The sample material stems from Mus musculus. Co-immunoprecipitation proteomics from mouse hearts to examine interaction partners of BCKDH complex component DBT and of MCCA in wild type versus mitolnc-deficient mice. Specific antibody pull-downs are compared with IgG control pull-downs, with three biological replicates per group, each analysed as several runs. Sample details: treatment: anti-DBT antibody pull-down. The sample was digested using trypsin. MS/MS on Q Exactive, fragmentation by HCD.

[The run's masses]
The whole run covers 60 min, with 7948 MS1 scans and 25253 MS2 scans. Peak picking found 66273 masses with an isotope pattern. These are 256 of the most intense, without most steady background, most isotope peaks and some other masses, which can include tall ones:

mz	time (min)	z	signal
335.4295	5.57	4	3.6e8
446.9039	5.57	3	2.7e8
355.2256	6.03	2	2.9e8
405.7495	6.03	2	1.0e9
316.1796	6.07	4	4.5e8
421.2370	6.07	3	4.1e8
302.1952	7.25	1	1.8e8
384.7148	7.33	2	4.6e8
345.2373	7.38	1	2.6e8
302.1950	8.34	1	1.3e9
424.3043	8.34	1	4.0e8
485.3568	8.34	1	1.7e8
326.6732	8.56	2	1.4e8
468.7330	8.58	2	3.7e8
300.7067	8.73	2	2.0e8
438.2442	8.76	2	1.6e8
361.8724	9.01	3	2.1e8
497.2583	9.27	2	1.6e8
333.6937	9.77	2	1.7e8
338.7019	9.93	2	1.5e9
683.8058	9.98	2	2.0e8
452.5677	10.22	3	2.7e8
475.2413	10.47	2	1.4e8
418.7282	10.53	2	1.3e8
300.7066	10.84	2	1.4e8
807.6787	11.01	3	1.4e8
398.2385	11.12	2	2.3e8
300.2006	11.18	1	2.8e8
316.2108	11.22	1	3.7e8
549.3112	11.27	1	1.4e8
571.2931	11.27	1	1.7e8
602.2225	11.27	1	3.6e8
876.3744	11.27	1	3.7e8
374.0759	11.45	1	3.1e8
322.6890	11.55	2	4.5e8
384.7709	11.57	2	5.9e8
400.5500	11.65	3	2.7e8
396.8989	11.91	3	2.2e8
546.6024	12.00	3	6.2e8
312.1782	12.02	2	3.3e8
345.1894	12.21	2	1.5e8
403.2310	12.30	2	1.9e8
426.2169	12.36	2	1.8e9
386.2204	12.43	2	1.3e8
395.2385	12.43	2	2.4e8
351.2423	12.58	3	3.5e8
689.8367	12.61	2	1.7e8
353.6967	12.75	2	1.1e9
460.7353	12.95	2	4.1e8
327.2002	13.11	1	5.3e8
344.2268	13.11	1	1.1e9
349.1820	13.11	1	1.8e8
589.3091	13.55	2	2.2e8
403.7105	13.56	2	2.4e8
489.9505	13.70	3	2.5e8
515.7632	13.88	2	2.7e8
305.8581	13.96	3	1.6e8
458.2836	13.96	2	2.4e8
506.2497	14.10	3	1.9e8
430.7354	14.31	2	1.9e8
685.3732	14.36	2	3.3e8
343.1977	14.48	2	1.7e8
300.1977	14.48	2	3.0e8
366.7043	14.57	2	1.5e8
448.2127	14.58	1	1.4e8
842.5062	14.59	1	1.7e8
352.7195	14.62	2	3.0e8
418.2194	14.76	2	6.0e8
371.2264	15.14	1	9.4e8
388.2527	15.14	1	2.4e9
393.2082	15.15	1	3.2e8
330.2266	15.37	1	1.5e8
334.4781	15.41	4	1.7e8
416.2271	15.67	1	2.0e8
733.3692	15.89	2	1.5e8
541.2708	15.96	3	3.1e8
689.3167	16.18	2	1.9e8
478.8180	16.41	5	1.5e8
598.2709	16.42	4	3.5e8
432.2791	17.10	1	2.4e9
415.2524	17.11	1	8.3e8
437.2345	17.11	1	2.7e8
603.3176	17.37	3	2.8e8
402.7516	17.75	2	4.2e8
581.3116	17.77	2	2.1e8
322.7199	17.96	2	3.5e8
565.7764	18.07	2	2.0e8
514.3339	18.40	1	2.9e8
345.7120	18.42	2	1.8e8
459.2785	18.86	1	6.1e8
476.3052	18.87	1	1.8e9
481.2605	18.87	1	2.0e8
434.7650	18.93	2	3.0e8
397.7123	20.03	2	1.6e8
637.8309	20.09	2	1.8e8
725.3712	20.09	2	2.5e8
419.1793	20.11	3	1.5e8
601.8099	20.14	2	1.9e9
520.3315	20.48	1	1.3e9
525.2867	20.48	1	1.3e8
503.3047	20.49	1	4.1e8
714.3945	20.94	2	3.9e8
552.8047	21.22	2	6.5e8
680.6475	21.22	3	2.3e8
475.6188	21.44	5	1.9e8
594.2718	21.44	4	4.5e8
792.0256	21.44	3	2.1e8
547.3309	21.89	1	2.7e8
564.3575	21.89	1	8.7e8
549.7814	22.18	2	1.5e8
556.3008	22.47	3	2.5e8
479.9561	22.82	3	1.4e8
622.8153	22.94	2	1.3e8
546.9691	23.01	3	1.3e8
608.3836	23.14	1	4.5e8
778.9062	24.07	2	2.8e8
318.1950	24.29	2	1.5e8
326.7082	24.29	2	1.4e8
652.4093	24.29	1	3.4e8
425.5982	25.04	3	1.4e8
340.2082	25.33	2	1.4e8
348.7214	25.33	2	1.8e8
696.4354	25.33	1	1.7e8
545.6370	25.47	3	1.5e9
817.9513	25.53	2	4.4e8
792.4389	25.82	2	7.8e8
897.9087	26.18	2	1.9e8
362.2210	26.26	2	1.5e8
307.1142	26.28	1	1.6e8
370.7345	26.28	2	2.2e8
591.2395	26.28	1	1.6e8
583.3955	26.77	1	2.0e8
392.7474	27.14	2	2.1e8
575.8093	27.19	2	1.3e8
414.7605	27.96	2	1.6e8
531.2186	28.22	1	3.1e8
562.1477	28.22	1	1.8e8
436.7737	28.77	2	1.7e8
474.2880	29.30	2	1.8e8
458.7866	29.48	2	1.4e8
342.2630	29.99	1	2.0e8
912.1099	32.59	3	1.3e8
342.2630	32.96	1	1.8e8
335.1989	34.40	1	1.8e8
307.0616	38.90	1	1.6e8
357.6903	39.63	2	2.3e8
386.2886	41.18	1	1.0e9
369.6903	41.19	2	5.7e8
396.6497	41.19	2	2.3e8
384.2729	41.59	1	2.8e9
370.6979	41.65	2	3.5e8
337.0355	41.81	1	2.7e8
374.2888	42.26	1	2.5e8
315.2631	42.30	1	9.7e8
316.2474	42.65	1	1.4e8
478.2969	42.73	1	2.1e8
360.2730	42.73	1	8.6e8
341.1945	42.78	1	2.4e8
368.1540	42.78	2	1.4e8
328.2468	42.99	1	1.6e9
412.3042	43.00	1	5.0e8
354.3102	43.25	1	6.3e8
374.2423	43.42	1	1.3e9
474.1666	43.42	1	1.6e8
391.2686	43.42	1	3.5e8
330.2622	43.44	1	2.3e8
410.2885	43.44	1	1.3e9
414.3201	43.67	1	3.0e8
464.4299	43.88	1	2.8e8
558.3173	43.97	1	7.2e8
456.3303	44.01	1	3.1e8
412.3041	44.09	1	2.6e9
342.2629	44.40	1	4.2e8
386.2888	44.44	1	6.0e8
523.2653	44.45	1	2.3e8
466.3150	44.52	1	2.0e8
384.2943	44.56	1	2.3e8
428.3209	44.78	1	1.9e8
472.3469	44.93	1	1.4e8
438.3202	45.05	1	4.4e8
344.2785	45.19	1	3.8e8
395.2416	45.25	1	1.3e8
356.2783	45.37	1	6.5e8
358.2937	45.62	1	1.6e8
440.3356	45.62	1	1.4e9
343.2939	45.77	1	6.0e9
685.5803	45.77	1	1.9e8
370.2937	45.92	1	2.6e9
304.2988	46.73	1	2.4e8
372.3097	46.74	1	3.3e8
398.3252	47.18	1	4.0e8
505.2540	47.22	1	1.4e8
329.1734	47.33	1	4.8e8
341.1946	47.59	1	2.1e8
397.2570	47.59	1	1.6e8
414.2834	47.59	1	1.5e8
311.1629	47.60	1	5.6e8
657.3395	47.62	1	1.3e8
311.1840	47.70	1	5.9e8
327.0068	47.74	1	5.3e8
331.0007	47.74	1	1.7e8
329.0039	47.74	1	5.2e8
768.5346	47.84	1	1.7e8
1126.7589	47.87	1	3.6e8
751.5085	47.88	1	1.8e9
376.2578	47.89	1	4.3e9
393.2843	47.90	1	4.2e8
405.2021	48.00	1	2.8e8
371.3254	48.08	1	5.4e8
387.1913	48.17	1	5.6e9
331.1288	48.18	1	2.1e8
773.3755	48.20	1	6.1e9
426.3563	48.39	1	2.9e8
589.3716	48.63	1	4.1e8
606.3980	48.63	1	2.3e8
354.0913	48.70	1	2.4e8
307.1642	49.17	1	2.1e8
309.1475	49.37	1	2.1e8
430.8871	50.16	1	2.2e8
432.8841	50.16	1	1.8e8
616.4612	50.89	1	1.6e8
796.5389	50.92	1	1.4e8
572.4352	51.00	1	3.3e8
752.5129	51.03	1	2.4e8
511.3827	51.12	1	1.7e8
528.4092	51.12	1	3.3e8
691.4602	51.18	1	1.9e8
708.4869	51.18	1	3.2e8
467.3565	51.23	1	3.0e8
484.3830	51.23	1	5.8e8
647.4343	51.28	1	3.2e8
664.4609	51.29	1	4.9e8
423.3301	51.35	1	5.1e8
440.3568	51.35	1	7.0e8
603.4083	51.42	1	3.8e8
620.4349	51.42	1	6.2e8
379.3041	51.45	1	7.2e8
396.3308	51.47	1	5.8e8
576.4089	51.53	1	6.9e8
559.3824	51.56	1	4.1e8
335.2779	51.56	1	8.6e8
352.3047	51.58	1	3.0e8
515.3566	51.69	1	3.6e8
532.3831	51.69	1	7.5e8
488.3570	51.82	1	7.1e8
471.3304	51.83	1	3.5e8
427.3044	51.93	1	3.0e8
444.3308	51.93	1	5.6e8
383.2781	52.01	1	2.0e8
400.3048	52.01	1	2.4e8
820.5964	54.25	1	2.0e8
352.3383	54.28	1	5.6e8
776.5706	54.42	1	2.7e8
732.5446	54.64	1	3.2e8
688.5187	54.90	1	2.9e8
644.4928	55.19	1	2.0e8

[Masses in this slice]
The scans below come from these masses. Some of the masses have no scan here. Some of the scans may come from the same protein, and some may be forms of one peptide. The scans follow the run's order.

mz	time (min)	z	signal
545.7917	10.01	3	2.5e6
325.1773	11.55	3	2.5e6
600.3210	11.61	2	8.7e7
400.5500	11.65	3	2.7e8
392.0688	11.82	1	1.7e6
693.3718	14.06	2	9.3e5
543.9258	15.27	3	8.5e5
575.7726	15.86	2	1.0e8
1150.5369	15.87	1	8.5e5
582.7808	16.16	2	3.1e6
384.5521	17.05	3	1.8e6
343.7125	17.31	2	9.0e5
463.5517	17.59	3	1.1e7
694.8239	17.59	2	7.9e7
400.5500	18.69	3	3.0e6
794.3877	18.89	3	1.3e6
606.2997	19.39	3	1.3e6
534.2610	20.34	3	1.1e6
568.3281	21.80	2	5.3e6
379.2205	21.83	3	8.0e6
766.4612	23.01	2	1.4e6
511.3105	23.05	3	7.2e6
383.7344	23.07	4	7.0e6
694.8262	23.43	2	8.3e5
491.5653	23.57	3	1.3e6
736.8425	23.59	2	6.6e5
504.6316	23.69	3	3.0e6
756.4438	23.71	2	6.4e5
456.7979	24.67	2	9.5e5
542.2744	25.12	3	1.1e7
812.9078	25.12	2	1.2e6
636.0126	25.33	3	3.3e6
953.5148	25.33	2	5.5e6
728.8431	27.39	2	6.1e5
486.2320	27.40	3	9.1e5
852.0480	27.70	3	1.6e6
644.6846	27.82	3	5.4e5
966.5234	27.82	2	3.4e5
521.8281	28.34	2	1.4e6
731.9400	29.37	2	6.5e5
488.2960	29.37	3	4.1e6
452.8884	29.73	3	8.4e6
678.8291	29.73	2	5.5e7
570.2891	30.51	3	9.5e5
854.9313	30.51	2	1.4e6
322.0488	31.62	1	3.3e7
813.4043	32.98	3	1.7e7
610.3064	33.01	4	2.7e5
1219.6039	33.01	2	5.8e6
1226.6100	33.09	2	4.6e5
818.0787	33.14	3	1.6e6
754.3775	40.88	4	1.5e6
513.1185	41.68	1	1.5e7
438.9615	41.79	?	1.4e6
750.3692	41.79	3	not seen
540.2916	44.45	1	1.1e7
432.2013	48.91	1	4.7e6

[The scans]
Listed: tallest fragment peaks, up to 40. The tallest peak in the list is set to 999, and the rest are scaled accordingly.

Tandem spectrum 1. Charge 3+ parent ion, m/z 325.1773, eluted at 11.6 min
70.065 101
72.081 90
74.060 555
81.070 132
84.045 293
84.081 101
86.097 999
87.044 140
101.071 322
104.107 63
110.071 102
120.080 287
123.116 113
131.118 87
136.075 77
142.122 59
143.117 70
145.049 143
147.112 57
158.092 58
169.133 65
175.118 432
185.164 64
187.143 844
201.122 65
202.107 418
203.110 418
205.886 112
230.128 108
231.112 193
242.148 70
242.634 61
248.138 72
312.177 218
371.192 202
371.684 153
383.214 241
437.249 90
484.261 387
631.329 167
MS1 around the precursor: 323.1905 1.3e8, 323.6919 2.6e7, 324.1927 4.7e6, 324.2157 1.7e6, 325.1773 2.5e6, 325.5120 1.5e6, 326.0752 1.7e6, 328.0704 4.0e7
Annotation: {"y1": 175.118, "y2": 312.177, "y3": 383.214, "y4": 484.261, "y4^2": 242.634, "y5": 631.329, "y1-17": 158.092, "y6-18^2": 371.192, "y6-17^2": 371.684, "a1": 74.060, "a2": 187.143, "internal LQ": 242.148, "Q-17 immonium": 84.045, "L/I immonium": 86.097, "Q immonium": 101.071, "H immonium": 110.071, "F immonium": 120.080}
Peptide matches:
1. TLQFTAHR 99%

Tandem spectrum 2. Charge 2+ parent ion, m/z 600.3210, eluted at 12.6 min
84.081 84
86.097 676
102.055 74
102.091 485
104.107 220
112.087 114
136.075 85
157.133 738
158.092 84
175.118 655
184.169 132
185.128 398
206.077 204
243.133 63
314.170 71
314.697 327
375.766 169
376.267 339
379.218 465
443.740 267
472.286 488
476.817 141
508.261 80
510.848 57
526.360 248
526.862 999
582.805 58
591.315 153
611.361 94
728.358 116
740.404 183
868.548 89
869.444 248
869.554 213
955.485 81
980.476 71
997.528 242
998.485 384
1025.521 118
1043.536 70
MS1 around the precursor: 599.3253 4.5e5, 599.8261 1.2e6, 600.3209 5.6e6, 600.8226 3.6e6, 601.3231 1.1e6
Annotation: {"y1": 175.118, "y4": 472.286, "y5^2": 314.697, "y6^2": 379.218, "y7^2": 443.740, "y8^2": 508.261, "b2": 185.128, "b3": 314.170, "b6": 728.358, "b9": 1025.521, "y1-17": 158.092, "y5-17": 611.361, "y6-17": 740.404, "y7-17": 869.444, "y8-17": 998.485, "a2": 157.133, "a9": 997.528, "p-18^2": 591.315, "internal LE": 243.133, "L/I immonium": 86.097, "E immonium": 102.055, "R-17 immonium": 112.087}
Peptide matches:
1. ALEEERPSLR 99%

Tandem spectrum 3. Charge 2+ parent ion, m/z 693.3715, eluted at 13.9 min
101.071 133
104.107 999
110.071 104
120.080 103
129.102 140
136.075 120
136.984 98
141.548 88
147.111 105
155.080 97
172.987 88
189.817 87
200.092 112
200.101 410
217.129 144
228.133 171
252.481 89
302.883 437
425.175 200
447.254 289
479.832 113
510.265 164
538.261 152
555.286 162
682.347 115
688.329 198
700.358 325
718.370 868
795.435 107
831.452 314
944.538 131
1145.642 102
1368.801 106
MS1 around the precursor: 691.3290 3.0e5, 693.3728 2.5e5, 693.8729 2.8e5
Annotation: {"y1": 147.111, "y5": 447.254, "y8": 718.370, "y9": 831.452, "y10": 944.538, "b3": 200.101, "b6": 555.286, "y1-18": 129.102, "y8-18": 700.358, "b5-17": 425.175, "b6-17": 538.261, "a2": 101.071, "internal NI": 228.133}
Peptide matches:
1. GAAQNIIP(+15.99)ASTGAAK 40%

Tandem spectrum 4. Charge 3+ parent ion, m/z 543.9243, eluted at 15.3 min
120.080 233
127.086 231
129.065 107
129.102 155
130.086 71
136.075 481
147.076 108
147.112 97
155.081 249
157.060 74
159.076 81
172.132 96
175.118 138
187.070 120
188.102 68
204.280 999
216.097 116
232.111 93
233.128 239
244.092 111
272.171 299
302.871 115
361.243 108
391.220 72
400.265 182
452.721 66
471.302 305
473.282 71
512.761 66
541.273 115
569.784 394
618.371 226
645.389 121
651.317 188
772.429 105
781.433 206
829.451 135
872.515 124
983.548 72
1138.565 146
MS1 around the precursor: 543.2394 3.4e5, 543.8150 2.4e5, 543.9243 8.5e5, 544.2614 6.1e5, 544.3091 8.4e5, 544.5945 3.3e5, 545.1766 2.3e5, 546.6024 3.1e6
Annotation: {"y1": 175.118, "y2": 272.171, "y3": 400.265, "y4": 471.302, "y5": 618.371, "y6": 781.433, "y6^2": 391.220, "y9^2": 512.761, "y10^2": 541.273, "y11": 1138.565, "y11^2": 569.784, "y12^2": 651.317, "b2-18": 157.060, "a2": 147.076, "internal GP-28": 127.086, "internal GP": 155.081, "internal GQ(+0.98)-28": 159.076, "internal GQ(+0.98)": 187.070, "internal GGQ(+0.98)": 244.092, "F immonium": 120.080, "Y immonium": 136.075}
Peptide matches:
1. SSGPYGGGGQ(+0.98)YFAKPR 95%

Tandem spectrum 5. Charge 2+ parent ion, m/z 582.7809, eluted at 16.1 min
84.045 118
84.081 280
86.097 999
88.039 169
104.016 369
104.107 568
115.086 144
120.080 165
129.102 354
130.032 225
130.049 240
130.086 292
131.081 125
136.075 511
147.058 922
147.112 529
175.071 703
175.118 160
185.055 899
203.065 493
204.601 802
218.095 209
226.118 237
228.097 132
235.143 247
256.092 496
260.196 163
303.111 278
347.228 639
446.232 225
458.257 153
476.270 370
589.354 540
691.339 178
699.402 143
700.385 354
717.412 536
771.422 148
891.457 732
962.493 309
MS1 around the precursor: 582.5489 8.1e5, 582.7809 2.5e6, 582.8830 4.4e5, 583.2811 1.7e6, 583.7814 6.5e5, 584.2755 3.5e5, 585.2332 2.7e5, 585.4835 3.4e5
Annotation: {"y1": 147.112, "y2": 260.196, "y3": 347.228, "y4": 476.270, "y5": 589.354, "y6": 717.412, "y7": 891.457, "y7^2": 446.232, "y8": 962.493, "b2": 203.065, "y1-18": 129.102, "y1-17": 130.086, "y4-18": 458.257, "y6-18": 699.402, "y6-17": 700.385, "b2-18": 185.055, "b3-18": 256.092, "a1": 88.039, "a2": 175.071, "internal C(+71.04)Q": 303.111, "E-18 immonium": 84.045, "K-17 immonium": 84.081, "L/I immonium": 86.097}
Peptide matches:
1. DSAC(+71.04)QLESLK 90%

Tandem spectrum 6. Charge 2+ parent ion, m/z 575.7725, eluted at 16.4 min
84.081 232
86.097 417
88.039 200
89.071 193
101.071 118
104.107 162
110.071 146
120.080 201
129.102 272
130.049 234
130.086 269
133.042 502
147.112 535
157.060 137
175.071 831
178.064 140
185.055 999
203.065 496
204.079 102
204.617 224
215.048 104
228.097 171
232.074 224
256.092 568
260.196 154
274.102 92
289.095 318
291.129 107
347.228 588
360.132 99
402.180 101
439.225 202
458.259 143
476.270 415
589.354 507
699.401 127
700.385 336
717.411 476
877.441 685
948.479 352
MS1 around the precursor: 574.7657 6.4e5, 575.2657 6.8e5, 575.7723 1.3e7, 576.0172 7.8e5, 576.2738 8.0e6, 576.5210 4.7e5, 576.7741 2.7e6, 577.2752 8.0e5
Against scan 5, the neutral mass is about 14.02 Da lighter. Shared peaks include that scan's b2, y1, y2, y3, y4, y5 and y6. Shifted by that mass, divided by the ion's charge: that scan's y7 to 877.441, y7^2 to 439.225, y8 to 948.479.
Annotation: {"y1": 147.112, "y2": 260.196, "y3": 347.228, "y4": 476.270, "y5": 589.354, "y6": 717.411, "y7": 877.441, "y7^2": 439.225, "y8": 948.479, "b2": 203.065, "b3": 274.102, "y1-18": 129.102, "y1-17": 130.086, "y4-18": 458.259, "y6-18": 699.401, "y6-17": 700.385, "b2-18": 185.055, "b3-18": 256.092, "a1": 88.039, "a2": 175.071, "internal AC(+57.02)-28": 204.079, "internal AC(+57.02)": 232.074, "internal C(+57.02)Q": 289.095, "internal AC(+57.02)Q": 360.132, "internal C(+57.02)QL": 402.180, "K-17 immonium": 84.081, "L/I immonium": 86.097, "Q immonium": 101.071, "C(cam) immonium": 133.042}
Peptide matches:
1. DSAC(+57.02)QLESLK 99%

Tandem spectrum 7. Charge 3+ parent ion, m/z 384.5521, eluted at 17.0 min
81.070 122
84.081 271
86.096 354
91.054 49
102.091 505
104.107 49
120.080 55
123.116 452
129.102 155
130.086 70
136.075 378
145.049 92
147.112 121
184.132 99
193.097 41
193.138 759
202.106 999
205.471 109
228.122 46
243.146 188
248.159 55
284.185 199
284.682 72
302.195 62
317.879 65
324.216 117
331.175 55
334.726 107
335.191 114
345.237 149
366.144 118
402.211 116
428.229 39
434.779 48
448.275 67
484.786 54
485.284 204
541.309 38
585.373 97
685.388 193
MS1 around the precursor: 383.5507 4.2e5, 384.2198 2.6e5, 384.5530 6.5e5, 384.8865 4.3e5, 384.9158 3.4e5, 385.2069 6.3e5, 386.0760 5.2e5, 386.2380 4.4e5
Annotation: {"y1": 147.112, "y2": 248.159, "y3": 335.191, "y4": 448.275, "b2": 331.175, "b3": 428.229, "b4": 541.309, "y1-18": 129.102, "y1-17": 130.086, "K-17 immonium": 84.081, "L/I immonium": 86.096, "Y immonium": 136.075}
Peptide matches:
1. KW(+15.99)PLYLSTK 70%

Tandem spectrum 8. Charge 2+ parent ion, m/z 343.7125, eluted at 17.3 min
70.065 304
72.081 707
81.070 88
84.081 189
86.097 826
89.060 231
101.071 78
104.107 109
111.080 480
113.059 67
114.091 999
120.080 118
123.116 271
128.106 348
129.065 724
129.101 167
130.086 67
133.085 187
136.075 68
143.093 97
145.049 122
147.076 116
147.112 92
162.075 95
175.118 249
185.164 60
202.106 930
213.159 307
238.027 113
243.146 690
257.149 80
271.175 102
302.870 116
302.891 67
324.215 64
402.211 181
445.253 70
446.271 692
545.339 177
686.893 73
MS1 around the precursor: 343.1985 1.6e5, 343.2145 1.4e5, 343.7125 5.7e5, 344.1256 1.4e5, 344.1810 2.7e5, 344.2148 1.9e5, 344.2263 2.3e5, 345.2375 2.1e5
Annotation: -
Peptide matches: none found

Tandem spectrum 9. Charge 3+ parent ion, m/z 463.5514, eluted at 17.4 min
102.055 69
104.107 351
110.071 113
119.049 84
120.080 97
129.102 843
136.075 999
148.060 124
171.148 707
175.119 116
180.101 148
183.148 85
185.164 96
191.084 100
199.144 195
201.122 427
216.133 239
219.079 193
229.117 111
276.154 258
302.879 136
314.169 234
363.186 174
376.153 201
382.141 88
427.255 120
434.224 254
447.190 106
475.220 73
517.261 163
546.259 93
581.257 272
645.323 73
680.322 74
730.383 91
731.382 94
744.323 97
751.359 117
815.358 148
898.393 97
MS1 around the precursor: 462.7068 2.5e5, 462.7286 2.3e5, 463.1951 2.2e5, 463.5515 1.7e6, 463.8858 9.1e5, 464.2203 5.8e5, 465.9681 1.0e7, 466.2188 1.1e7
Annotation: {"y1": 148.060, "y2": 276.154, "y3": 363.186, "y4": 434.224, "y5": 581.257, "y6": 744.323, "y7": 815.358, "b2": 199.144, "b3": 314.169, "b4": 427.255, "b6": 645.323, "y5-64": 517.261, "y6-64": 680.322, "y7-64": 751.359, "y8-64": 898.393, "a2": 171.148, "internal M(+15.99)A-28": 191.084, "internal DL-28": 201.122, "internal SK": 216.133, "internal M(+15.99)A": 219.079, "internal DL": 229.117, "internal DLM(+15.99)": 376.153, "internal M(+15.99)AY": 382.141, "internal DLM(+15.99)A": 447.190, "internal VDLM(+15.99)": 475.220, "E immonium": 102.055, "Y immonium": 136.075}
Peptide matches:
1. VVDLM(+15.99)AYM(+15.99)ASKE 99%

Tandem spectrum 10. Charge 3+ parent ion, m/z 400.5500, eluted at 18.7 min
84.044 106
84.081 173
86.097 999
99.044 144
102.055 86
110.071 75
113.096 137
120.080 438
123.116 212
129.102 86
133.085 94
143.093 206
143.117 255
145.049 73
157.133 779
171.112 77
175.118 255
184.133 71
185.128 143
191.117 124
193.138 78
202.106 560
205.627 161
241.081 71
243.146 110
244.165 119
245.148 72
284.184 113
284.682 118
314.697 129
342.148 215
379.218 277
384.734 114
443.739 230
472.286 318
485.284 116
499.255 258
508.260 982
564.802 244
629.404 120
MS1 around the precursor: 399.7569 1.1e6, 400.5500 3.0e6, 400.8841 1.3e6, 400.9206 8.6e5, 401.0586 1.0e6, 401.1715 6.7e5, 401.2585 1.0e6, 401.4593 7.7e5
The same neutral mass as scan 2, in a different charge state, but 6 min later. Shared peaks include scan 2's b2, y1, y4, y5^2, y6^2, y7^2 and y8^2.
Annotation: {"y1": 175.118, "y4": 472.286, "y5^2": 314.697, "y6^2": 379.218, "y7^2": 443.739, "y8^2": 508.260, "y9^2": 564.802, "b2": 185.128, "y8-18^2": 499.255, "a2": 157.133, "E-18 immonium": 84.044, "L/I immonium": 86.097, "E immonium": 102.055}
Peptide matches:
1. ALEEERPSLR 99%

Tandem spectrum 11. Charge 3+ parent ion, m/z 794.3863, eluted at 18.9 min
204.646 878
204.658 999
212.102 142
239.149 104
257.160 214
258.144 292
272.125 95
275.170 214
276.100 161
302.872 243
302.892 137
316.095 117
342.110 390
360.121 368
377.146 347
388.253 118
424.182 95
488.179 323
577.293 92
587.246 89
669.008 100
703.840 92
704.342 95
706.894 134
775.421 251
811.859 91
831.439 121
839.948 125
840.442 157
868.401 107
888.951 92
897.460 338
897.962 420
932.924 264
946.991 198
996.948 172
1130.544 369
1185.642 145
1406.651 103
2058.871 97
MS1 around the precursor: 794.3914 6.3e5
Annotation: {"y2": 275.170, "y3": 388.253, "b15^2": 868.401, "b17^2": 996.948, "y2-18": 257.160, "y2-17": 258.144}
Peptide matches:
1. SERSSYEVEELPVTEQELQK at M+1 60%

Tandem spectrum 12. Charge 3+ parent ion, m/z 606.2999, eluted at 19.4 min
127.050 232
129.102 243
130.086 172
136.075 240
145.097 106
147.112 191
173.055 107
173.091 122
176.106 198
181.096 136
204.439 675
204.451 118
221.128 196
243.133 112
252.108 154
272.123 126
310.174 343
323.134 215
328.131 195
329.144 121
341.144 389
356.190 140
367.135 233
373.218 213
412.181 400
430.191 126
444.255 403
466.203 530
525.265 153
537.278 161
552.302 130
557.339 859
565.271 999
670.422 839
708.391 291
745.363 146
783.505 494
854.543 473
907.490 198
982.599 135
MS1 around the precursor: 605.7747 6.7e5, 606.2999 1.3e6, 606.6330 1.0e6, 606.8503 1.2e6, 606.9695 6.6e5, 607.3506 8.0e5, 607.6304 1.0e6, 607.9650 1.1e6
Annotation: {"y1": 147.112, "y2": 310.174, "y4": 552.302, "y6": 708.391, "y8": 907.490, "b2": 252.108, "b3": 367.135, "b4": 466.203, "b5": 565.271, "y1-18": 129.102, "y1-17": 130.086, "b7-18": 745.363, "a5": 537.278, "internal NDV": 329.144, "internal AQGV": 356.190, "Y immonium": 136.075}
Peptide matches:
1. HNDVVPTM(+15.99)AQGVLEYK 95%
Probable second peptide in the scan: ETQALILAPTR/2 at m/z 606.85, with y3 373.218, b4 430.191, y4 444.255, y5 557.339, y6 670.422, y7 783.505, y8 854.543, y9 982.599

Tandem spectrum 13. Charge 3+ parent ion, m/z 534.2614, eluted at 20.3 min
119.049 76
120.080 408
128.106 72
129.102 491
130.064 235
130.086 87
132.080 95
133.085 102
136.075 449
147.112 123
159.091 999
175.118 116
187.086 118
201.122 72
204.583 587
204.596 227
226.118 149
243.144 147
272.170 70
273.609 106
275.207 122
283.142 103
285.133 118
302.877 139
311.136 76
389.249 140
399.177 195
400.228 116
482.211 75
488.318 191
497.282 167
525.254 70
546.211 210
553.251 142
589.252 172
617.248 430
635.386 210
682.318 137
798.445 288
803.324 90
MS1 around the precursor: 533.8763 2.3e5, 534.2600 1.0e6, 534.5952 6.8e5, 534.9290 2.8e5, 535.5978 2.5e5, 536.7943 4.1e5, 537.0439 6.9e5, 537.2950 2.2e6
Annotation: {"y1": 147.112, "y2": 275.207, "y3": 389.249, "y4": 488.318, "y5": 635.386, "y6": 798.445, "b2": 285.133, "b4": 399.177, "b5": 546.211, "b5^2": 273.609, "b6": 617.248, "b7": 803.324, "y1-18": 129.102, "y1-17": 130.086, "b5-64": 482.211, "b6-64": 553.251, "a6": 589.252, "internal NK": 243.144, "internal YF-28": 283.142, "internal YF": 311.136, "F immonium": 120.080, "Y immonium": 136.075, "W immonium": 159.091}
Peptide matches:
1. HFGGM(+15.99)AWYFVNKK 99%

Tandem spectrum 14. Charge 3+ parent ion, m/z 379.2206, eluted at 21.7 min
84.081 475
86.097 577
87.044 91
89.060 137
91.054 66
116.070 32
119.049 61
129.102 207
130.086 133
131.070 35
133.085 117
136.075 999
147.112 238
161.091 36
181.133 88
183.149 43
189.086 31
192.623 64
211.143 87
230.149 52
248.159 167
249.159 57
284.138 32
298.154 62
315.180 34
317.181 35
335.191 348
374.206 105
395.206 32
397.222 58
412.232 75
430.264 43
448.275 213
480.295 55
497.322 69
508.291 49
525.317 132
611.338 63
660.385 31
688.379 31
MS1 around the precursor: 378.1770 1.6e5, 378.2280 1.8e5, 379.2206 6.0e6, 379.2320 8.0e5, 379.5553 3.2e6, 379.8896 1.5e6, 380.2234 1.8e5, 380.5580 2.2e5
Annotation: {"y1": 147.112, "y2": 248.159, "y3": 335.191, "y4": 448.275, "y5": 611.338, "b2": 315.180, "b3": 412.232, "b4": 525.317, "b5": 688.379, "y1-18": 129.102, "y1-17": 130.086, "y2-18": 230.149, "y2-17^2": 116.070, "y3-18": 317.181, "y4-18": 430.264, "b2-17": 298.154, "b3-17": 395.206, "b4-17": 508.291, "a4": 497.322, "a5": 660.385, "internal ST-28": 161.091, "internal PL-28": 183.149, "internal ST": 189.086, "internal PL": 211.143, "internal WP": 284.138, "internal PLY": 374.206, "internal WPL": 397.222, "K-17 immonium": 84.081, "L/I immonium": 86.097, "Y immonium": 136.075}
Peptide matches:
1. KWPLYLSTK 99%

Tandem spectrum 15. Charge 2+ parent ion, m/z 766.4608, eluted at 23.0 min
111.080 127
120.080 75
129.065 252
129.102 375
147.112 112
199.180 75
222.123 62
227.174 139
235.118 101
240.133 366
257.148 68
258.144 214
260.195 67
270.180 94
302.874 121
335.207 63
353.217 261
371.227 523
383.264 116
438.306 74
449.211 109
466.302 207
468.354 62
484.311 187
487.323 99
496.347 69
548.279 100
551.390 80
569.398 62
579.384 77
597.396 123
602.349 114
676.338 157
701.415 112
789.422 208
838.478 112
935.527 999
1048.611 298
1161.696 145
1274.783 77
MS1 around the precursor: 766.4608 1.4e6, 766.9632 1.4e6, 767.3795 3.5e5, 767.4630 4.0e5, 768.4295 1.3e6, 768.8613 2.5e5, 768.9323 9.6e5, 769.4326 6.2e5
Annotation: {"y1": 147.112, "y2": 260.195, "y4": 487.323, "y5": 602.349, "y6": 701.415, "y7": 838.478, "y8": 935.527, "y9": 1048.611, "y10": 1161.696, "y11": 1274.783, "b2": 258.144, "b3": 371.227, "b4": 484.311, "b5": 597.396, "y1-18": 129.102, "b2-18": 240.133, "b3-18": 353.217, "b4-18": 466.302, "b5-18": 579.384, "a5": 569.398, "internal LI-28": 199.180, "internal LI": 227.174, "internal PH": 235.118, "internal PHVD": 449.211, "internal KLIL": 468.354, "internal PHVDV": 548.279, "internal PHVDVQ": 676.338}
Peptide matches:
1. EKLILPHVDVQLK 99%

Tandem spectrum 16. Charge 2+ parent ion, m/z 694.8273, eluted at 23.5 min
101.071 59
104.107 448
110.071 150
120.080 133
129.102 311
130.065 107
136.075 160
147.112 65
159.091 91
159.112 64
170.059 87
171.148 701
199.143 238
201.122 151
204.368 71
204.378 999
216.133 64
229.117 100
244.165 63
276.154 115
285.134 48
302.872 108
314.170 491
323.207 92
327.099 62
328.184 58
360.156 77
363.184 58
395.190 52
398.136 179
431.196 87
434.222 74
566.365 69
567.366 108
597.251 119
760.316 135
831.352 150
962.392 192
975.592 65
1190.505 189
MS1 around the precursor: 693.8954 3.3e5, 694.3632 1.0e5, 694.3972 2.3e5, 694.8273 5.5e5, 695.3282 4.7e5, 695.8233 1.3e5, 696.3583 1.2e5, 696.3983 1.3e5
Same neutral mass as scan 9, in a different charge state, but 6 min later. A modification may sit on another residue here, which would move the fragments between the two sites. The peaks in common include that scan's b2, b3, y2, y3 and y4.
Annotation: {"y2": 276.154, "y3": 363.184, "y4": 434.222, "y5": 597.251, "y6": 760.316, "y7": 831.352, "y8": 962.392, "y10": 1190.505, "b2": 199.143, "b3": 314.170, "a2": 171.148, "internal VDL": 328.184, "internal DLM": 360.156, "internal AYM(+31.99)": 398.136, "internal DLMA": 431.196, "Y immonium": 136.075}
Peptide matches:
1. VVDLMAYM(+31.99)ASKE 90%

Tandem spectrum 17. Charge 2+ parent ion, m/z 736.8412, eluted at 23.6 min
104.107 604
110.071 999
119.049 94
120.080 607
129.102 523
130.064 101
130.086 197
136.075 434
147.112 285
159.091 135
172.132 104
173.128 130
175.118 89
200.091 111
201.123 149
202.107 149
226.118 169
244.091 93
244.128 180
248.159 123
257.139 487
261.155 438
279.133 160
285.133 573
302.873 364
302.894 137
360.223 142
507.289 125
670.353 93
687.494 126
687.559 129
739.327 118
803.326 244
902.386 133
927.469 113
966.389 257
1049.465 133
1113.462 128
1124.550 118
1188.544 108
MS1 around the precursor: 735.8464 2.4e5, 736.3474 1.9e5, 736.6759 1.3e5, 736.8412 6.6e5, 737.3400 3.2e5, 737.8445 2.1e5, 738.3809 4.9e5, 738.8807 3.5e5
Against scan 13, this peptide measures about 128.09 Da lighter. The peaks in common include that scan's b2, b7 and y1. Shifted by that mass: that scan's y3 to 261.155 (y2 here), y4 to 360.223 (y3 here), y5 to 507.289 (y4 here), y6 to 670.353 (y5 here).
Annotation: {"y1": 147.112, "y2": 261.155, "y3": 360.223, "y4": 507.289, "y5": 670.353, "y7": 927.469, "y10": 1188.544, "b2": 285.133, "b7": 803.326, "b8": 966.389, "b9": 1113.462, "y1-18": 129.102, "y1-17": 130.086, "y2-17": 244.128, "y10-64": 1124.550, "b7-64": 739.327, "b8-64": 902.386, "a2": 257.139, "H immonium": 110.071, "F immonium": 120.080, "Y immonium": 136.075, "W immonium": 159.091}
Peptide matches:
1. HFGGM(+15.99)AWYFVNK 99%

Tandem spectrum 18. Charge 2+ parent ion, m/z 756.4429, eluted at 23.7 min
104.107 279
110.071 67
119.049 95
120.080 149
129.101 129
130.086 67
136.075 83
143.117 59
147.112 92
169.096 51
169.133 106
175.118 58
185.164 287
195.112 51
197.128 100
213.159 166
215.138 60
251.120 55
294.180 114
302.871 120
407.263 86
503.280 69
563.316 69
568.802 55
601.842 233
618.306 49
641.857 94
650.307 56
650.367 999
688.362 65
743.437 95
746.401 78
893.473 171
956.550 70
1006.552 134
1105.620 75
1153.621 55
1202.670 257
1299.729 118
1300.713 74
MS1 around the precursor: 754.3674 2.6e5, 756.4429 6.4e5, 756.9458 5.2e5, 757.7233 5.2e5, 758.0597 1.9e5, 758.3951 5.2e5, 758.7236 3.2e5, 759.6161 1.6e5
Annotation: {"y1": 147.112, "y4": 503.280, "y5": 618.306, "y6": 746.401, "y7": 893.473, "y8": 1006.552, "y9": 1105.620, "y10": 1202.670, "y10^2": 601.842, "y11": 1299.729, "y11^2": 650.367, "b2": 213.159, "b4": 407.263, "y1-18": 129.101, "y1-17": 130.086, "y11-17^2": 641.857, "a2": 185.164, "internal PV-28": 169.133, "internal PP": 195.112, "internal PV": 197.128, "internal PPV": 294.180, "F immonium": 120.080}
Peptide matches:
1. VLPPVIFKDENLK 99%

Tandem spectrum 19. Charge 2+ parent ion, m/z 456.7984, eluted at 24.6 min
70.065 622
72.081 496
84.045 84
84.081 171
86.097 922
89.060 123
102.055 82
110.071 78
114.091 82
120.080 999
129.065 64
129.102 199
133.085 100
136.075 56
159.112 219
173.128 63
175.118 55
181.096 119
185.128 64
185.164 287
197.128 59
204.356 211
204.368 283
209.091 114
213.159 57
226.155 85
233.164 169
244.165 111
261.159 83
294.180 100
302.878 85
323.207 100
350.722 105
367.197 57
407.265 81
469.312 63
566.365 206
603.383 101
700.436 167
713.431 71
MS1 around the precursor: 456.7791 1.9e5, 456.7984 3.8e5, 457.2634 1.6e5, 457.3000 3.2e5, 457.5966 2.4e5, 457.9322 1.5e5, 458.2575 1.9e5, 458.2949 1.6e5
Compared with scan 18, the neutral mass is about 599.29 Da lighter. Shared peaks include that scan's b2 and b4. Shifted by that mass, divided by the ion's charge: that scan's y7 to 294.180 (y2 here), y10 to 603.383 (y5 here), y11 to 700.436 (y6 here), y11^2 to 350.722 (y6^2 here).
Annotation: {"y2": 294.180, "y5": 603.383, "y6": 700.436, "y6^2": 350.722, "b2": 213.159, "b4": 407.265, "y1-18": 129.102, "a2": 185.164, "internal PV": 197.128, "internal IF-28": 233.164, "internal IF": 261.159, "P immonium": 70.065, "V immonium": 72.081, "K-17 immonium": 84.081, "L/I immonium": 86.097, "F immonium": 120.080}
Peptide matches:
1. VLPPVIFK 95%

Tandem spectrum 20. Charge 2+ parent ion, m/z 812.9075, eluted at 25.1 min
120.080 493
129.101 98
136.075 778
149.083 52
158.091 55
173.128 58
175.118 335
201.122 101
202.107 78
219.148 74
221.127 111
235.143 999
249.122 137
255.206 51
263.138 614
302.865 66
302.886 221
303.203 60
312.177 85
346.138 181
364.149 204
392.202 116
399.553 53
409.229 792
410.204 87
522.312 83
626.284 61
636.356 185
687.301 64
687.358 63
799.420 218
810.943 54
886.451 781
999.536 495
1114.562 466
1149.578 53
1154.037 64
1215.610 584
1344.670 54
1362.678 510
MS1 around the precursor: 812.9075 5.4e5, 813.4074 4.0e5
Annotation: {"y1": 175.118, "y2": 312.177, "y3": 409.229, "y4": 522.312, "y5": 636.356, "y6": 799.420, "y7": 886.451, "y8": 999.536, "y9": 1114.562, "y10": 1215.610, "y11": 1362.678, "b2": 263.138, "b3": 410.204, "b5": 626.284, "y1-17": 158.091, "y11-18": 1344.670, "a2": 235.143, "internal IS-28": 173.128, "internal IS": 201.122, "internal FT-28": 221.127, "internal FT": 249.122, "internal FTD-18": 346.138, "internal FTD": 364.149, "F immonium": 120.080, "Y immonium": 136.075}
Peptide matches:
1. YVFTDISYNIPHR 99%

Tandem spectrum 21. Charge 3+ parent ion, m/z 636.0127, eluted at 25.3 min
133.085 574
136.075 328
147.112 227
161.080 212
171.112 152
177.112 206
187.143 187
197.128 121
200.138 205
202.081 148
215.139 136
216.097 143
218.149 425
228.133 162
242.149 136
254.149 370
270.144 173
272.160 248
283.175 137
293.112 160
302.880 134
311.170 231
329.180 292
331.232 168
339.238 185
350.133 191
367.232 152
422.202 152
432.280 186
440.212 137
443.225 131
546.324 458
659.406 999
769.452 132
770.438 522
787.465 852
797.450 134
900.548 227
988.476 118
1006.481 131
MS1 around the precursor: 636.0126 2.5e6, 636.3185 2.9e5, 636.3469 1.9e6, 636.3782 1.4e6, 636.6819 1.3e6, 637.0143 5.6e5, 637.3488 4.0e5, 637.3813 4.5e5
Annotation: {"y1": 147.112, "y2": 218.149, "y3": 331.232, "y4": 432.280, "y5": 546.324, "y6": 659.406, "y7": 787.465, "y8": 900.548, "b2": 171.112, "b3": 272.160, "b10": 1006.481, "y2-18": 200.138, "y7-18": 769.452, "y7-17": 770.438, "b3-18": 254.149, "b4-18": 367.232, "b10-18": 988.476, "internal TI-28": 187.143, "internal TI-18": 197.128, "internal SN": 202.081, "internal TI": 215.139, "internal NT": 216.097, "internal NI": 228.133, "internal IQ": 242.149, "internal YE": 293.112, "internal LNT-18": 311.170, "internal LNT": 329.180, "internal YEG": 350.133, "internal SNIQ": 443.225, "Y immonium": 136.075}
Peptide matches:
1. IGTIYEGASNIQLNTIAK 99%

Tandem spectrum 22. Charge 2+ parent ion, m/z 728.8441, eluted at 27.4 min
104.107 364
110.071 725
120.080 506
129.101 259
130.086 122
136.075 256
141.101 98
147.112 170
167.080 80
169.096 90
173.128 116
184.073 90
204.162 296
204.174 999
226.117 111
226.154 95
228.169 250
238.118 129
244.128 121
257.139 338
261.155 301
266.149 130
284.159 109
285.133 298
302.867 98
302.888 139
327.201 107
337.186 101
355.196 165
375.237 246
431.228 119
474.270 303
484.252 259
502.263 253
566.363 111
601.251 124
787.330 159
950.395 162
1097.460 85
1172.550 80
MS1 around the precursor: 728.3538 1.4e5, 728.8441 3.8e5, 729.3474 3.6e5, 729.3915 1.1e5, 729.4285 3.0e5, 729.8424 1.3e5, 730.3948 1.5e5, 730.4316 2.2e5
Against scan 17, this peptide measures about 15.99 Da lighter. Recurring here: that scan's b2, y1 and y2. Moved by the same mass: scan 17's b7 to 787.330, b8 to 950.395, b9 to 1097.460, y10 to 1172.550.
Annotation: {"y1": 147.112, "y2": 261.155, "y10": 1172.550, "b2": 285.133, "b6": 601.251, "b7": 787.330, "b8": 950.395, "b9": 1097.460, "y1-18": 129.101, "y1-17": 130.086, "y2-17": 244.128, "a2": 257.139, "H immonium": 110.071, "F immonium": 120.080, "Y immonium": 136.075}
Peptide matches:
1. HFGGMAWYFVNK 99%

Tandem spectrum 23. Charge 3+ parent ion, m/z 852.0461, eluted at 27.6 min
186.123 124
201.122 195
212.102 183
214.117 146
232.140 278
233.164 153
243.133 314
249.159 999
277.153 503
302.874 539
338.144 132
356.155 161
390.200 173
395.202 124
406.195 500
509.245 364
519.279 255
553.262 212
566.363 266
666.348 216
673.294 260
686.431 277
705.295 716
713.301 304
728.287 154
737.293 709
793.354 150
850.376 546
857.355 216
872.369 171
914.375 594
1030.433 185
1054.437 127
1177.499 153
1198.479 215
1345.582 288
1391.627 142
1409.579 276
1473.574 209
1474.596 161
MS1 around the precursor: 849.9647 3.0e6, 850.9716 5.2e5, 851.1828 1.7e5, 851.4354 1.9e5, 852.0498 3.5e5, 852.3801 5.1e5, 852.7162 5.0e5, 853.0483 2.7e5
Annotation: {"y2": 232.140, "y3": 395.202, "y5": 509.245, "y7": 713.301, "y9": 857.355, "y10": 914.375, "y17": 1473.574, "y17^2": 737.293, "b2": 277.153, "b3": 406.195, "b4": 519.279, "b5": 666.348, "y9-64": 793.354, "y10-64": 850.376, "y12-64": 1054.437, "y14-64": 1198.479, "y17-64": 1409.579, "y17-64^2": 705.295, "y17-18^2": 728.287, "a2": 249.159, "internal PGG": 212.102, "internal IE": 243.133, "internal PGGGS": 356.155, "internal ELF": 390.200}
Peptide matches:
1. YIELFLNSTPGGGSGM(+15.99)GGSGM(+15.99)GGYGR 90%

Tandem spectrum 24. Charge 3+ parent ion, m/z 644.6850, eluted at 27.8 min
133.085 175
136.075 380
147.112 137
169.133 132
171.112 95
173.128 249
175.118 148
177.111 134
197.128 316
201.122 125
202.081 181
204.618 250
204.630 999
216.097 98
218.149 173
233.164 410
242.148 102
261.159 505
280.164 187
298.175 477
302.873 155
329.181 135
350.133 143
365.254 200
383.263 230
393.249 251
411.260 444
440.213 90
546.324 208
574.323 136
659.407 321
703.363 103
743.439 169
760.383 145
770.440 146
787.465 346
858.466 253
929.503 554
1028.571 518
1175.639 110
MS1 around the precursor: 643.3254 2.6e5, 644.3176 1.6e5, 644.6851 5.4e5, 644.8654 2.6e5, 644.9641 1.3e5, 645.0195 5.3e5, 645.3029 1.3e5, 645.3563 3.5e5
Against scan 21, this peptide measures about 26.02 Da heavier. Shared peaks include that scan's y1, y2, y5, y6 and y7. Shifted by that mass: that scan's b2 to 197.128, b3 to 298.175.
Annotation: {"y1": 147.112, "y2": 218.149, "y5": 546.324, "y6": 659.407, "y7": 787.465, "b2": 197.128, "b3": 298.175, "b4": 411.260, "b5": 574.323, "b6": 703.363, "b7": 760.383, "y2-17": 201.122, "y7-17": 770.440, "b3-18": 280.164, "b4-18": 393.249, "a2": 169.133, "a4": 383.263, "internal SN": 202.081, "internal NT": 216.097, "internal IQ": 242.148, "internal LNT": 329.181, "internal YEG": 350.133, "Y immonium": 136.075}
Peptide matches:
1. (+26.02)-IGTIYEGASNIQLNTIAK 90%

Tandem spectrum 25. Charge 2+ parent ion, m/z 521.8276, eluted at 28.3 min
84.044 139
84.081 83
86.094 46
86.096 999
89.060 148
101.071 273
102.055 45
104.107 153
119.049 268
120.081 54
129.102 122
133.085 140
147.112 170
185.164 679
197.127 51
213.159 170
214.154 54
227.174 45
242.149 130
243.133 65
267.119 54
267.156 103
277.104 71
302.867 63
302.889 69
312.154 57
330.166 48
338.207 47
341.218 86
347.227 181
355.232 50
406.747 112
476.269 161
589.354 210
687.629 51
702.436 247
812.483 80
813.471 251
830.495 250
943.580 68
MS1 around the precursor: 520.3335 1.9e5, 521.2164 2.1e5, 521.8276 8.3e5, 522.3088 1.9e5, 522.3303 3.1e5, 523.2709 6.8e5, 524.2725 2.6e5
Annotation: {"y1": 147.112, "y3": 347.227, "y4": 476.269, "y5": 589.354, "y6": 702.436, "y7": 830.495, "y8": 943.580, "b2": 213.159, "b3": 341.218, "y1-18": 129.102, "y7-18": 812.483, "y7-17": 813.471, "y7-18^2": 406.747, "a2": 185.164, "internal LQ-28": 214.154, "internal LL": 227.174, "internal LQ": 242.149, "internal LE": 243.133, "internal LES-18": 312.154, "internal LES": 330.166, "internal LQL": 355.232, "E-18 immonium": 84.044, "K-17 immonium": 84.081, "L/I immonium": 86.096, "Q immonium": 101.071, "E immonium": 102.055}
Peptide matches:
1. VLQLLESLK 99%

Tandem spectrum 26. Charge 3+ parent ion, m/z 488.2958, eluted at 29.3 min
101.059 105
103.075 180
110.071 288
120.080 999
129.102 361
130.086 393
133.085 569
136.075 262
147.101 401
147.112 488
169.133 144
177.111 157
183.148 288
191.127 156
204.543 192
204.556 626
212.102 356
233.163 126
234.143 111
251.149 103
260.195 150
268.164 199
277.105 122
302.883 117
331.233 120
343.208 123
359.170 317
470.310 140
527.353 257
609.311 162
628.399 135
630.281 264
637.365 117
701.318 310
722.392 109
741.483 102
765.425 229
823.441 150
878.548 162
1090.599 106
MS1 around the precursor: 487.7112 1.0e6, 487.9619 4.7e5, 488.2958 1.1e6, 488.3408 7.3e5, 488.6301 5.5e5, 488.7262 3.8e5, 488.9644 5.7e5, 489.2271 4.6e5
Annotation: {"y1": 147.112, "y2": 260.195, "y3": 331.233, "y5": 527.353, "y6": 628.399, "y7": 741.483, "y8": 878.548, "b6": 722.392, "y1-18": 129.102, "y1-17": 130.086, "a2": 183.148, "internal PVA": 268.164, "internal PNF": 359.170, "internal PNFLH": 609.311, "H immonium": 110.071, "F immonium": 120.080}
Peptide matches:
1. IPNFLHLTPVAIK 99%

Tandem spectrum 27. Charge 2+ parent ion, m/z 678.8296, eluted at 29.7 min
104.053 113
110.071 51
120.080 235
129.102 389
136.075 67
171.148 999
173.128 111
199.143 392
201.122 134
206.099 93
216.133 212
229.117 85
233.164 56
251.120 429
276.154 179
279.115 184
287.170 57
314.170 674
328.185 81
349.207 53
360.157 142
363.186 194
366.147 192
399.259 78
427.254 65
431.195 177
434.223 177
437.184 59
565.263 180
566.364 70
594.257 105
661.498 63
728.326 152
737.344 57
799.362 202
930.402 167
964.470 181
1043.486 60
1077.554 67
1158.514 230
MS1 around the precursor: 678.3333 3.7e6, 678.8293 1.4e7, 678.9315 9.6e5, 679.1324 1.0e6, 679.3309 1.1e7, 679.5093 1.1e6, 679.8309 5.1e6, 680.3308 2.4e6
Compared with scan 9, the neutral mass is about 31.99 Da lighter. Shared peaks include that scan's b2, b3, b4, y2, y3 and y4.
Annotation: {"y2": 276.154, "y3": 363.186, "y4": 434.223, "y5": 565.263, "y6": 728.326, "y7": 799.362, "y8": 930.402, "y9": 1043.486, "y10": 1158.514, "b2": 199.143, "b3": 314.170, "b4": 427.254, "a2": 171.148, "a4": 399.259, "internal DL-28": 201.122, "internal SK": 216.133, "internal DL": 229.117, "internal ASK": 287.170, "internal VDL": 328.185, "internal DLM": 360.157, "internal MAY": 366.147, "internal DLMA": 431.195, "internal AYMA": 437.184, "M immonium": 104.053, "Y immonium": 136.075}
Peptide matches:
1. VVDLMAYMASKE 99%

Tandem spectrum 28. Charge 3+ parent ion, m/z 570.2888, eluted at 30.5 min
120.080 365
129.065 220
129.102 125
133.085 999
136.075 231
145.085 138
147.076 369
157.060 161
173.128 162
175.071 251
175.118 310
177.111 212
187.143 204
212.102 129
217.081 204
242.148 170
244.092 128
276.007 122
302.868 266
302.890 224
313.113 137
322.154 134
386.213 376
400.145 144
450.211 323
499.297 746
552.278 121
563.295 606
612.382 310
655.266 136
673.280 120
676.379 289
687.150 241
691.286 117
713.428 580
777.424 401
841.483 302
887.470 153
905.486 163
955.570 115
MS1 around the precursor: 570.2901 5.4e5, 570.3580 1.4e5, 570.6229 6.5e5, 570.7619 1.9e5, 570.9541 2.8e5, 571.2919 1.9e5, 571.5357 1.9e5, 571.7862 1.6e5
Annotation: {"y1": 175.118, "y2": 322.154, "y3": 450.211, "y4": 563.295, "y5": 676.379, "y6": 777.424, "y7": 905.486, "b2": 175.071, "b7": 691.286, "y3-64": 386.213, "y4-64": 499.297, "y5-64": 612.382, "y6-64": 713.428, "y7-64": 841.483, "y7-18": 887.470, "b2-18": 157.060, "b3-18": 244.092, "b7-18": 673.280, "a2": 147.076}
Peptide matches:
1. SSSENSVLQTLLQM(+15.99)R 99%

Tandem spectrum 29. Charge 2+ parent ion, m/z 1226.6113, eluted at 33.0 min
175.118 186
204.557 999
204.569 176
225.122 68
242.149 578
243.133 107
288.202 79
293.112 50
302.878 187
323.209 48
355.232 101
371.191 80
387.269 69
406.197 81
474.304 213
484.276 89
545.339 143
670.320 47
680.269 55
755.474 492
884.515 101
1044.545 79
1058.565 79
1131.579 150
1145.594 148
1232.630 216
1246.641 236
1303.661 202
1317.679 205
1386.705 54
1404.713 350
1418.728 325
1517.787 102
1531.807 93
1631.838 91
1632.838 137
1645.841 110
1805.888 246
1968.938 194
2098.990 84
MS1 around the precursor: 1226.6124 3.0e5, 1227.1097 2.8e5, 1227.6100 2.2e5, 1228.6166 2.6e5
Annotation: {"y1": 175.118, "y2": 288.202, "y3": 387.269, "y4": 474.304, "y5": 545.339, "y7": 755.474, "y8": 884.515, "y9": 1058.565, "y10": 1145.594, "y11": 1246.641, "y12": 1317.679, "y13": 1418.728, "y14": 1531.807, "y15": 1645.841, "y16": 1805.888, "y17": 1968.938, "b2": 242.149, "b3": 355.232, "b4": 484.276, "b2-17": 225.122, "internal LE": 243.133, "internal EY": 293.112, "internal QLE": 371.191, "internal LEY": 406.197}
Peptide matches:
1. LQLEYC(+57.02)NLTATSC(+71.04)EPLASVLR 90%

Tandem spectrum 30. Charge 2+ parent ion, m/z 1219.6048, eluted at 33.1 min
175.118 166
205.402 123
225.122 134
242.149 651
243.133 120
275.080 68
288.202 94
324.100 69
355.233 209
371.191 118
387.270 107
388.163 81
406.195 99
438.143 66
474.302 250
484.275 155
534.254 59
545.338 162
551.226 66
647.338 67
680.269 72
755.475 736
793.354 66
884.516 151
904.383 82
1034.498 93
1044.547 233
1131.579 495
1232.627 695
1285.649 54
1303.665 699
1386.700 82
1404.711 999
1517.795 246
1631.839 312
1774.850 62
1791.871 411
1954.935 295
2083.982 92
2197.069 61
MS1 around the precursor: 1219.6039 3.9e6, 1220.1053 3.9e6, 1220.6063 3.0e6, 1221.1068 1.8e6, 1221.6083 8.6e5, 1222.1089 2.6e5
Relative to scan 29, this peptide measures about 14.01 Da lighter. Shared peaks include scan 29's b4, y1, y2, y3, y4, y5, y7 and y8. Shifted by that mass: scan 29's y9 to 1044.547, y10 to 1131.579, y11 to 1232.627, y12 to 1303.665, y13 to 1404.711.
Annotation: {"y1": 175.118, "y2": 288.202, "y3": 387.270, "y4": 474.302, "y5": 545.338, "y7": 755.475, "y8": 884.516, "y9": 1044.547, "y10": 1131.579, "y11": 1232.627, "y12": 1303.665, "y13": 1404.711, "y14": 1517.795, "y15": 1631.839, "y16": 1791.871, "y17": 1954.935, "y18": 2083.982, "y19": 2197.069, "b2": 242.149, "b3": 355.233, "b4": 484.275, "b5": 647.338, "b8": 1034.498, "y12-18": 1285.649, "y13-18": 1386.700, "y16-17": 1774.850, "b2-17": 225.122, "b7-17": 904.383, "internal LE": 243.133, "internal C(+57.02)N": 275.080, "internal YC(+57.02)": 324.100, "internal QLE": 371.191, "internal C(+57.02)NL": 388.163, "internal LEY": 406.195, "internal YC(+57.02)N": 438.143, "internal QLEY": 534.254, "internal YC(+57.02)NL": 551.226}
Peptide matches:
1. LQLEYC(+57.02)NLTATSC(+57.02)EPLASVLR 99%

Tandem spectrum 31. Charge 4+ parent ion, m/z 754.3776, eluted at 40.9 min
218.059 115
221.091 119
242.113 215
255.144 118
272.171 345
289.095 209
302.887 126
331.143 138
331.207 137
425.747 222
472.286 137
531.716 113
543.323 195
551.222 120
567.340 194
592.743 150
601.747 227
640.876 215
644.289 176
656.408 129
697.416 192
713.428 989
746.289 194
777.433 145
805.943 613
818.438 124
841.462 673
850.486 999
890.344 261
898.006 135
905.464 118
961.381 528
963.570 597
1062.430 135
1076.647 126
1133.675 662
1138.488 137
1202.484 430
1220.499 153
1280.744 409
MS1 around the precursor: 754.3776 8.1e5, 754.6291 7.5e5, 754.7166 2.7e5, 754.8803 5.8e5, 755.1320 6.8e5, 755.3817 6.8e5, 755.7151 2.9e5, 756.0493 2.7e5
Annotation: {"y2": 272.171, "y4": 472.286, "y5": 543.323, "y6": 656.408, "y7": 713.428, "y8": 850.486, "y8^2": 425.747, "y9": 963.570, "y10": 1076.647, "y11": 1133.675, "y11^2": 567.340, "y12": 1280.744, "y12^2": 640.876, "y13^2": 697.416, "y14^2": 777.433, "y15^2": 805.943, "y16^2": 841.462, "y17^2": 898.006, "b7": 746.289, "b9": 890.344, "b10": 961.381, "b11": 1062.430, "b11^2": 531.716, "b13": 1220.499, "y2-17": 255.144, "b12-18^2": 551.222, "b13-18": 1202.484, "b13-18^2": 601.747, "internal GC(+57.02)": 218.059, "internal AGC(+57.02)": 289.095, "internal GC(+57.02)L": 331.143}
Peptide matches:
1. AM(+15.99)FHGGESGATGTIAGC(+57.02)LFGLLHGLATVPR 99%

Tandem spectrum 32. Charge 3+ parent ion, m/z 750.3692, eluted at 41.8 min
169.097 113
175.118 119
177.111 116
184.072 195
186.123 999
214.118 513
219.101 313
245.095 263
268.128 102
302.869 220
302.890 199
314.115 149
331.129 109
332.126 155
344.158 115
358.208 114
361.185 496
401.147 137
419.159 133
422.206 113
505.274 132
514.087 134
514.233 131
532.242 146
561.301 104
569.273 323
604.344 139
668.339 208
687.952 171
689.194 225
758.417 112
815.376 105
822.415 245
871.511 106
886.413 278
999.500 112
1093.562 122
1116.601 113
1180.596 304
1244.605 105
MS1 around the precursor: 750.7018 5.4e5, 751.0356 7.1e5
Annotation: {"y7": 815.376, "y8": 886.413, "y9": 999.500, "y12": 1244.605, "b2": 214.118, "b3": 361.185, "b5": 561.301, "b3-17": 344.158, "a2": 186.123, "internal SPM(+15.99)-18": 314.115, "internal SPM(+15.99)": 332.126, "internal SPM(+15.99)S": 419.159, "internal PM(+15.99)SIS": 532.242}
Peptide matches:
1. NVFLSPM(+15.99)SISSALAMVFM(+31.99)GAK 20%
2. NVFLSPM(+15.99)SISSALAM(+31.99)VFMGAK 15%
Localization is not certain.

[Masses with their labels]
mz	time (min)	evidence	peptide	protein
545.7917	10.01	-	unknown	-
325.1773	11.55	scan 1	TLQFTAHR	Arfgap1
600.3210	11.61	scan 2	ALEEERPSLR	Rnh1
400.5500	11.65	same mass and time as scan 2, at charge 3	ALEEERPSLR	Rnh1
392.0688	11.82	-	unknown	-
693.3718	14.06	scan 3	GAAQNIIP(+15.99)ASTGAAK (only a guess)	Gapdh, if the peptide is right
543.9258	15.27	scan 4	SSGPYGGGGQ(+0.98)YFAKPR	Hnrnpa1
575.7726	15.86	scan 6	DSAC(+57.02)QLESLK	Rnh1
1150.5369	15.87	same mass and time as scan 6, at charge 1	DSAC(+57.02)QLESLK	Rnh1
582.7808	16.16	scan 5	DSAC(+71.04)QLESLK	Rnh1
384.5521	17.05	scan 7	KW(+15.99)PLYLSTK (uncertain)	Idh2, if the peptide is right
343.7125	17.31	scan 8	unknown	-
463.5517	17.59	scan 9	VVDLM(+15.99)AYM(+15.99)ASKE	Gapdh
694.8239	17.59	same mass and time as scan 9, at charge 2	VVDLM(+15.99)AYM(+15.99)ASKE	Gapdh
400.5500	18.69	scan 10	ALEEERPSLR	Rnh1
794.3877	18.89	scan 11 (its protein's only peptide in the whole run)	SERSSYEVEELPVTEQELQK at M+1 (uncertain)	Vps13d, if the peptide is right (rests on one peptide)
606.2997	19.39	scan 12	HNDVVPTM(+15.99)AQGVLEYK	Pdk2 (or a close relative)
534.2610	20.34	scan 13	HFGGM(+15.99)AWYFVNKK	Mrps22
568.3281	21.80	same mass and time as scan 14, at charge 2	KWPLYLSTK	Idh2
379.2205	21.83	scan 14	KWPLYLSTK	Idh2
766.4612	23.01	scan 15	EKLILPHVDVQLK	Idh2
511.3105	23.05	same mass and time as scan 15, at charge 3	EKLILPHVDVQLK	Idh2
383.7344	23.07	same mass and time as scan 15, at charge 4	EKLILPHVDVQLK	Idh2
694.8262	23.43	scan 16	VVDLMAYM(+31.99)ASKE	Gapdh
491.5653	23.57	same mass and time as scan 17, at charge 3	HFGGM(+15.99)AWYFVNK	Mrps22
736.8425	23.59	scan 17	HFGGM(+15.99)AWYFVNK	Mrps22
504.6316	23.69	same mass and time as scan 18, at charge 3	VLPPVIFKDENLK	Mrps22
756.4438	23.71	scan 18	VLPPVIFKDENLK	Mrps22
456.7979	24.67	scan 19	VLPPVIFK	Mrps22
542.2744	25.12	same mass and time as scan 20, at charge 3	YVFTDISYNIPHR	Mrps22
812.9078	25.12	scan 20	YVFTDISYNIPHR	Mrps22
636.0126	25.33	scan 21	IGTIYEGASNIQLNTIAK	Acadsb
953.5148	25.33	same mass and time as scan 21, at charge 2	IGTIYEGASNIQLNTIAK	Acadsb
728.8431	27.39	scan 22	HFGGMAWYFVNK	Mrps22
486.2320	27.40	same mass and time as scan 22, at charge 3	HFGGMAWYFVNK	Mrps22
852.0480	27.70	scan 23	YIELFLNSTPGGGSGM(+15.99)GGSGM(+15.99)GGYGR	Hnrnph3
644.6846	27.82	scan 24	(+26.02)-IGTIYEGASNIQLNTIAK	Acadsb
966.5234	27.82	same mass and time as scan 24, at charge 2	(+26.02)-IGTIYEGASNIQLNTIAK	Acadsb
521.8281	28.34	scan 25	VLQLLESLK	Rnh1
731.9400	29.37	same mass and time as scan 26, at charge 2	IPNFLHLTPVAIK	Mrps35
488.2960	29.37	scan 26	IPNFLHLTPVAIK	Mrps35
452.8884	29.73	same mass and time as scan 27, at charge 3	VVDLMAYMASKE	Gapdh
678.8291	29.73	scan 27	VVDLMAYMASKE	Gapdh
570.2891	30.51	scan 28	SSSENSVLQTLLQM(+15.99)R	Mrps35
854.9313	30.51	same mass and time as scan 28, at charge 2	SSSENSVLQTLLQM(+15.99)R	Mrps35
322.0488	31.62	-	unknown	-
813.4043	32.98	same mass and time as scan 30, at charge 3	LQLEYC(+57.02)NLTATSC(+57.02)EPLASVLR	Rnh1
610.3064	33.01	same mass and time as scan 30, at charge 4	LQLEYC(+57.02)NLTATSC(+57.02)EPLASVLR	Rnh1
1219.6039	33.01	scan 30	LQLEYC(+57.02)NLTATSC(+57.02)EPLASVLR	Rnh1
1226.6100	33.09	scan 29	LQLEYC(+57.02)NLTATSC(+71.04)EPLASVLR	Rnh1
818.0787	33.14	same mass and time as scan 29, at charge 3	LQLEYC(+57.02)NLTATSC(+71.04)EPLASVLR	Rnh1
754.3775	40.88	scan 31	AM(+15.99)FHGGESGATGTIAGC(+57.02)LFGLLHGLATVPR	Adprhl1
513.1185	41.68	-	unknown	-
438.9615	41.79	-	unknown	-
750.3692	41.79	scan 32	NVFLSPM(+15.99)SISSALAMVFM(+31.99)GAK (only a guess)	Serpinb6, if the peptide is right
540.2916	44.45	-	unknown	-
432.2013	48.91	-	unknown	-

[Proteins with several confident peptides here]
- Scans 2, 5, 6, 10, 25, 29 and 30: 4 peptides of Ribonuclease inhibitor (Rnh1, Q91VI7). These scans cover residues 142-162, 191-200, 410-418 and 444-453 of its 456 residues.
- Scans 13, 17, 18, 19, 20 and 22: 5 peptides of Small ribosomal subunit protein mS22 (Mrps22, Q9CXW2). These scans cover residues 155-167, 203-215 and 266-278 of its 359 residues.
- Scans 14 and 15: 2 peptides of Isocitrate dehydrogenase [NADP], mitochondrial (Idh2, P54071). These scans cover residues 68-80 and 243-251 of its 452 residues. Scan 7 may belong here too.
- Scans 26 and 28: 2 peptides of Small ribosomal subunit protein mS35 (Mrps35, Q8BJZ4). These scans cover residues 105-117 and 253-267 of its 320 residues.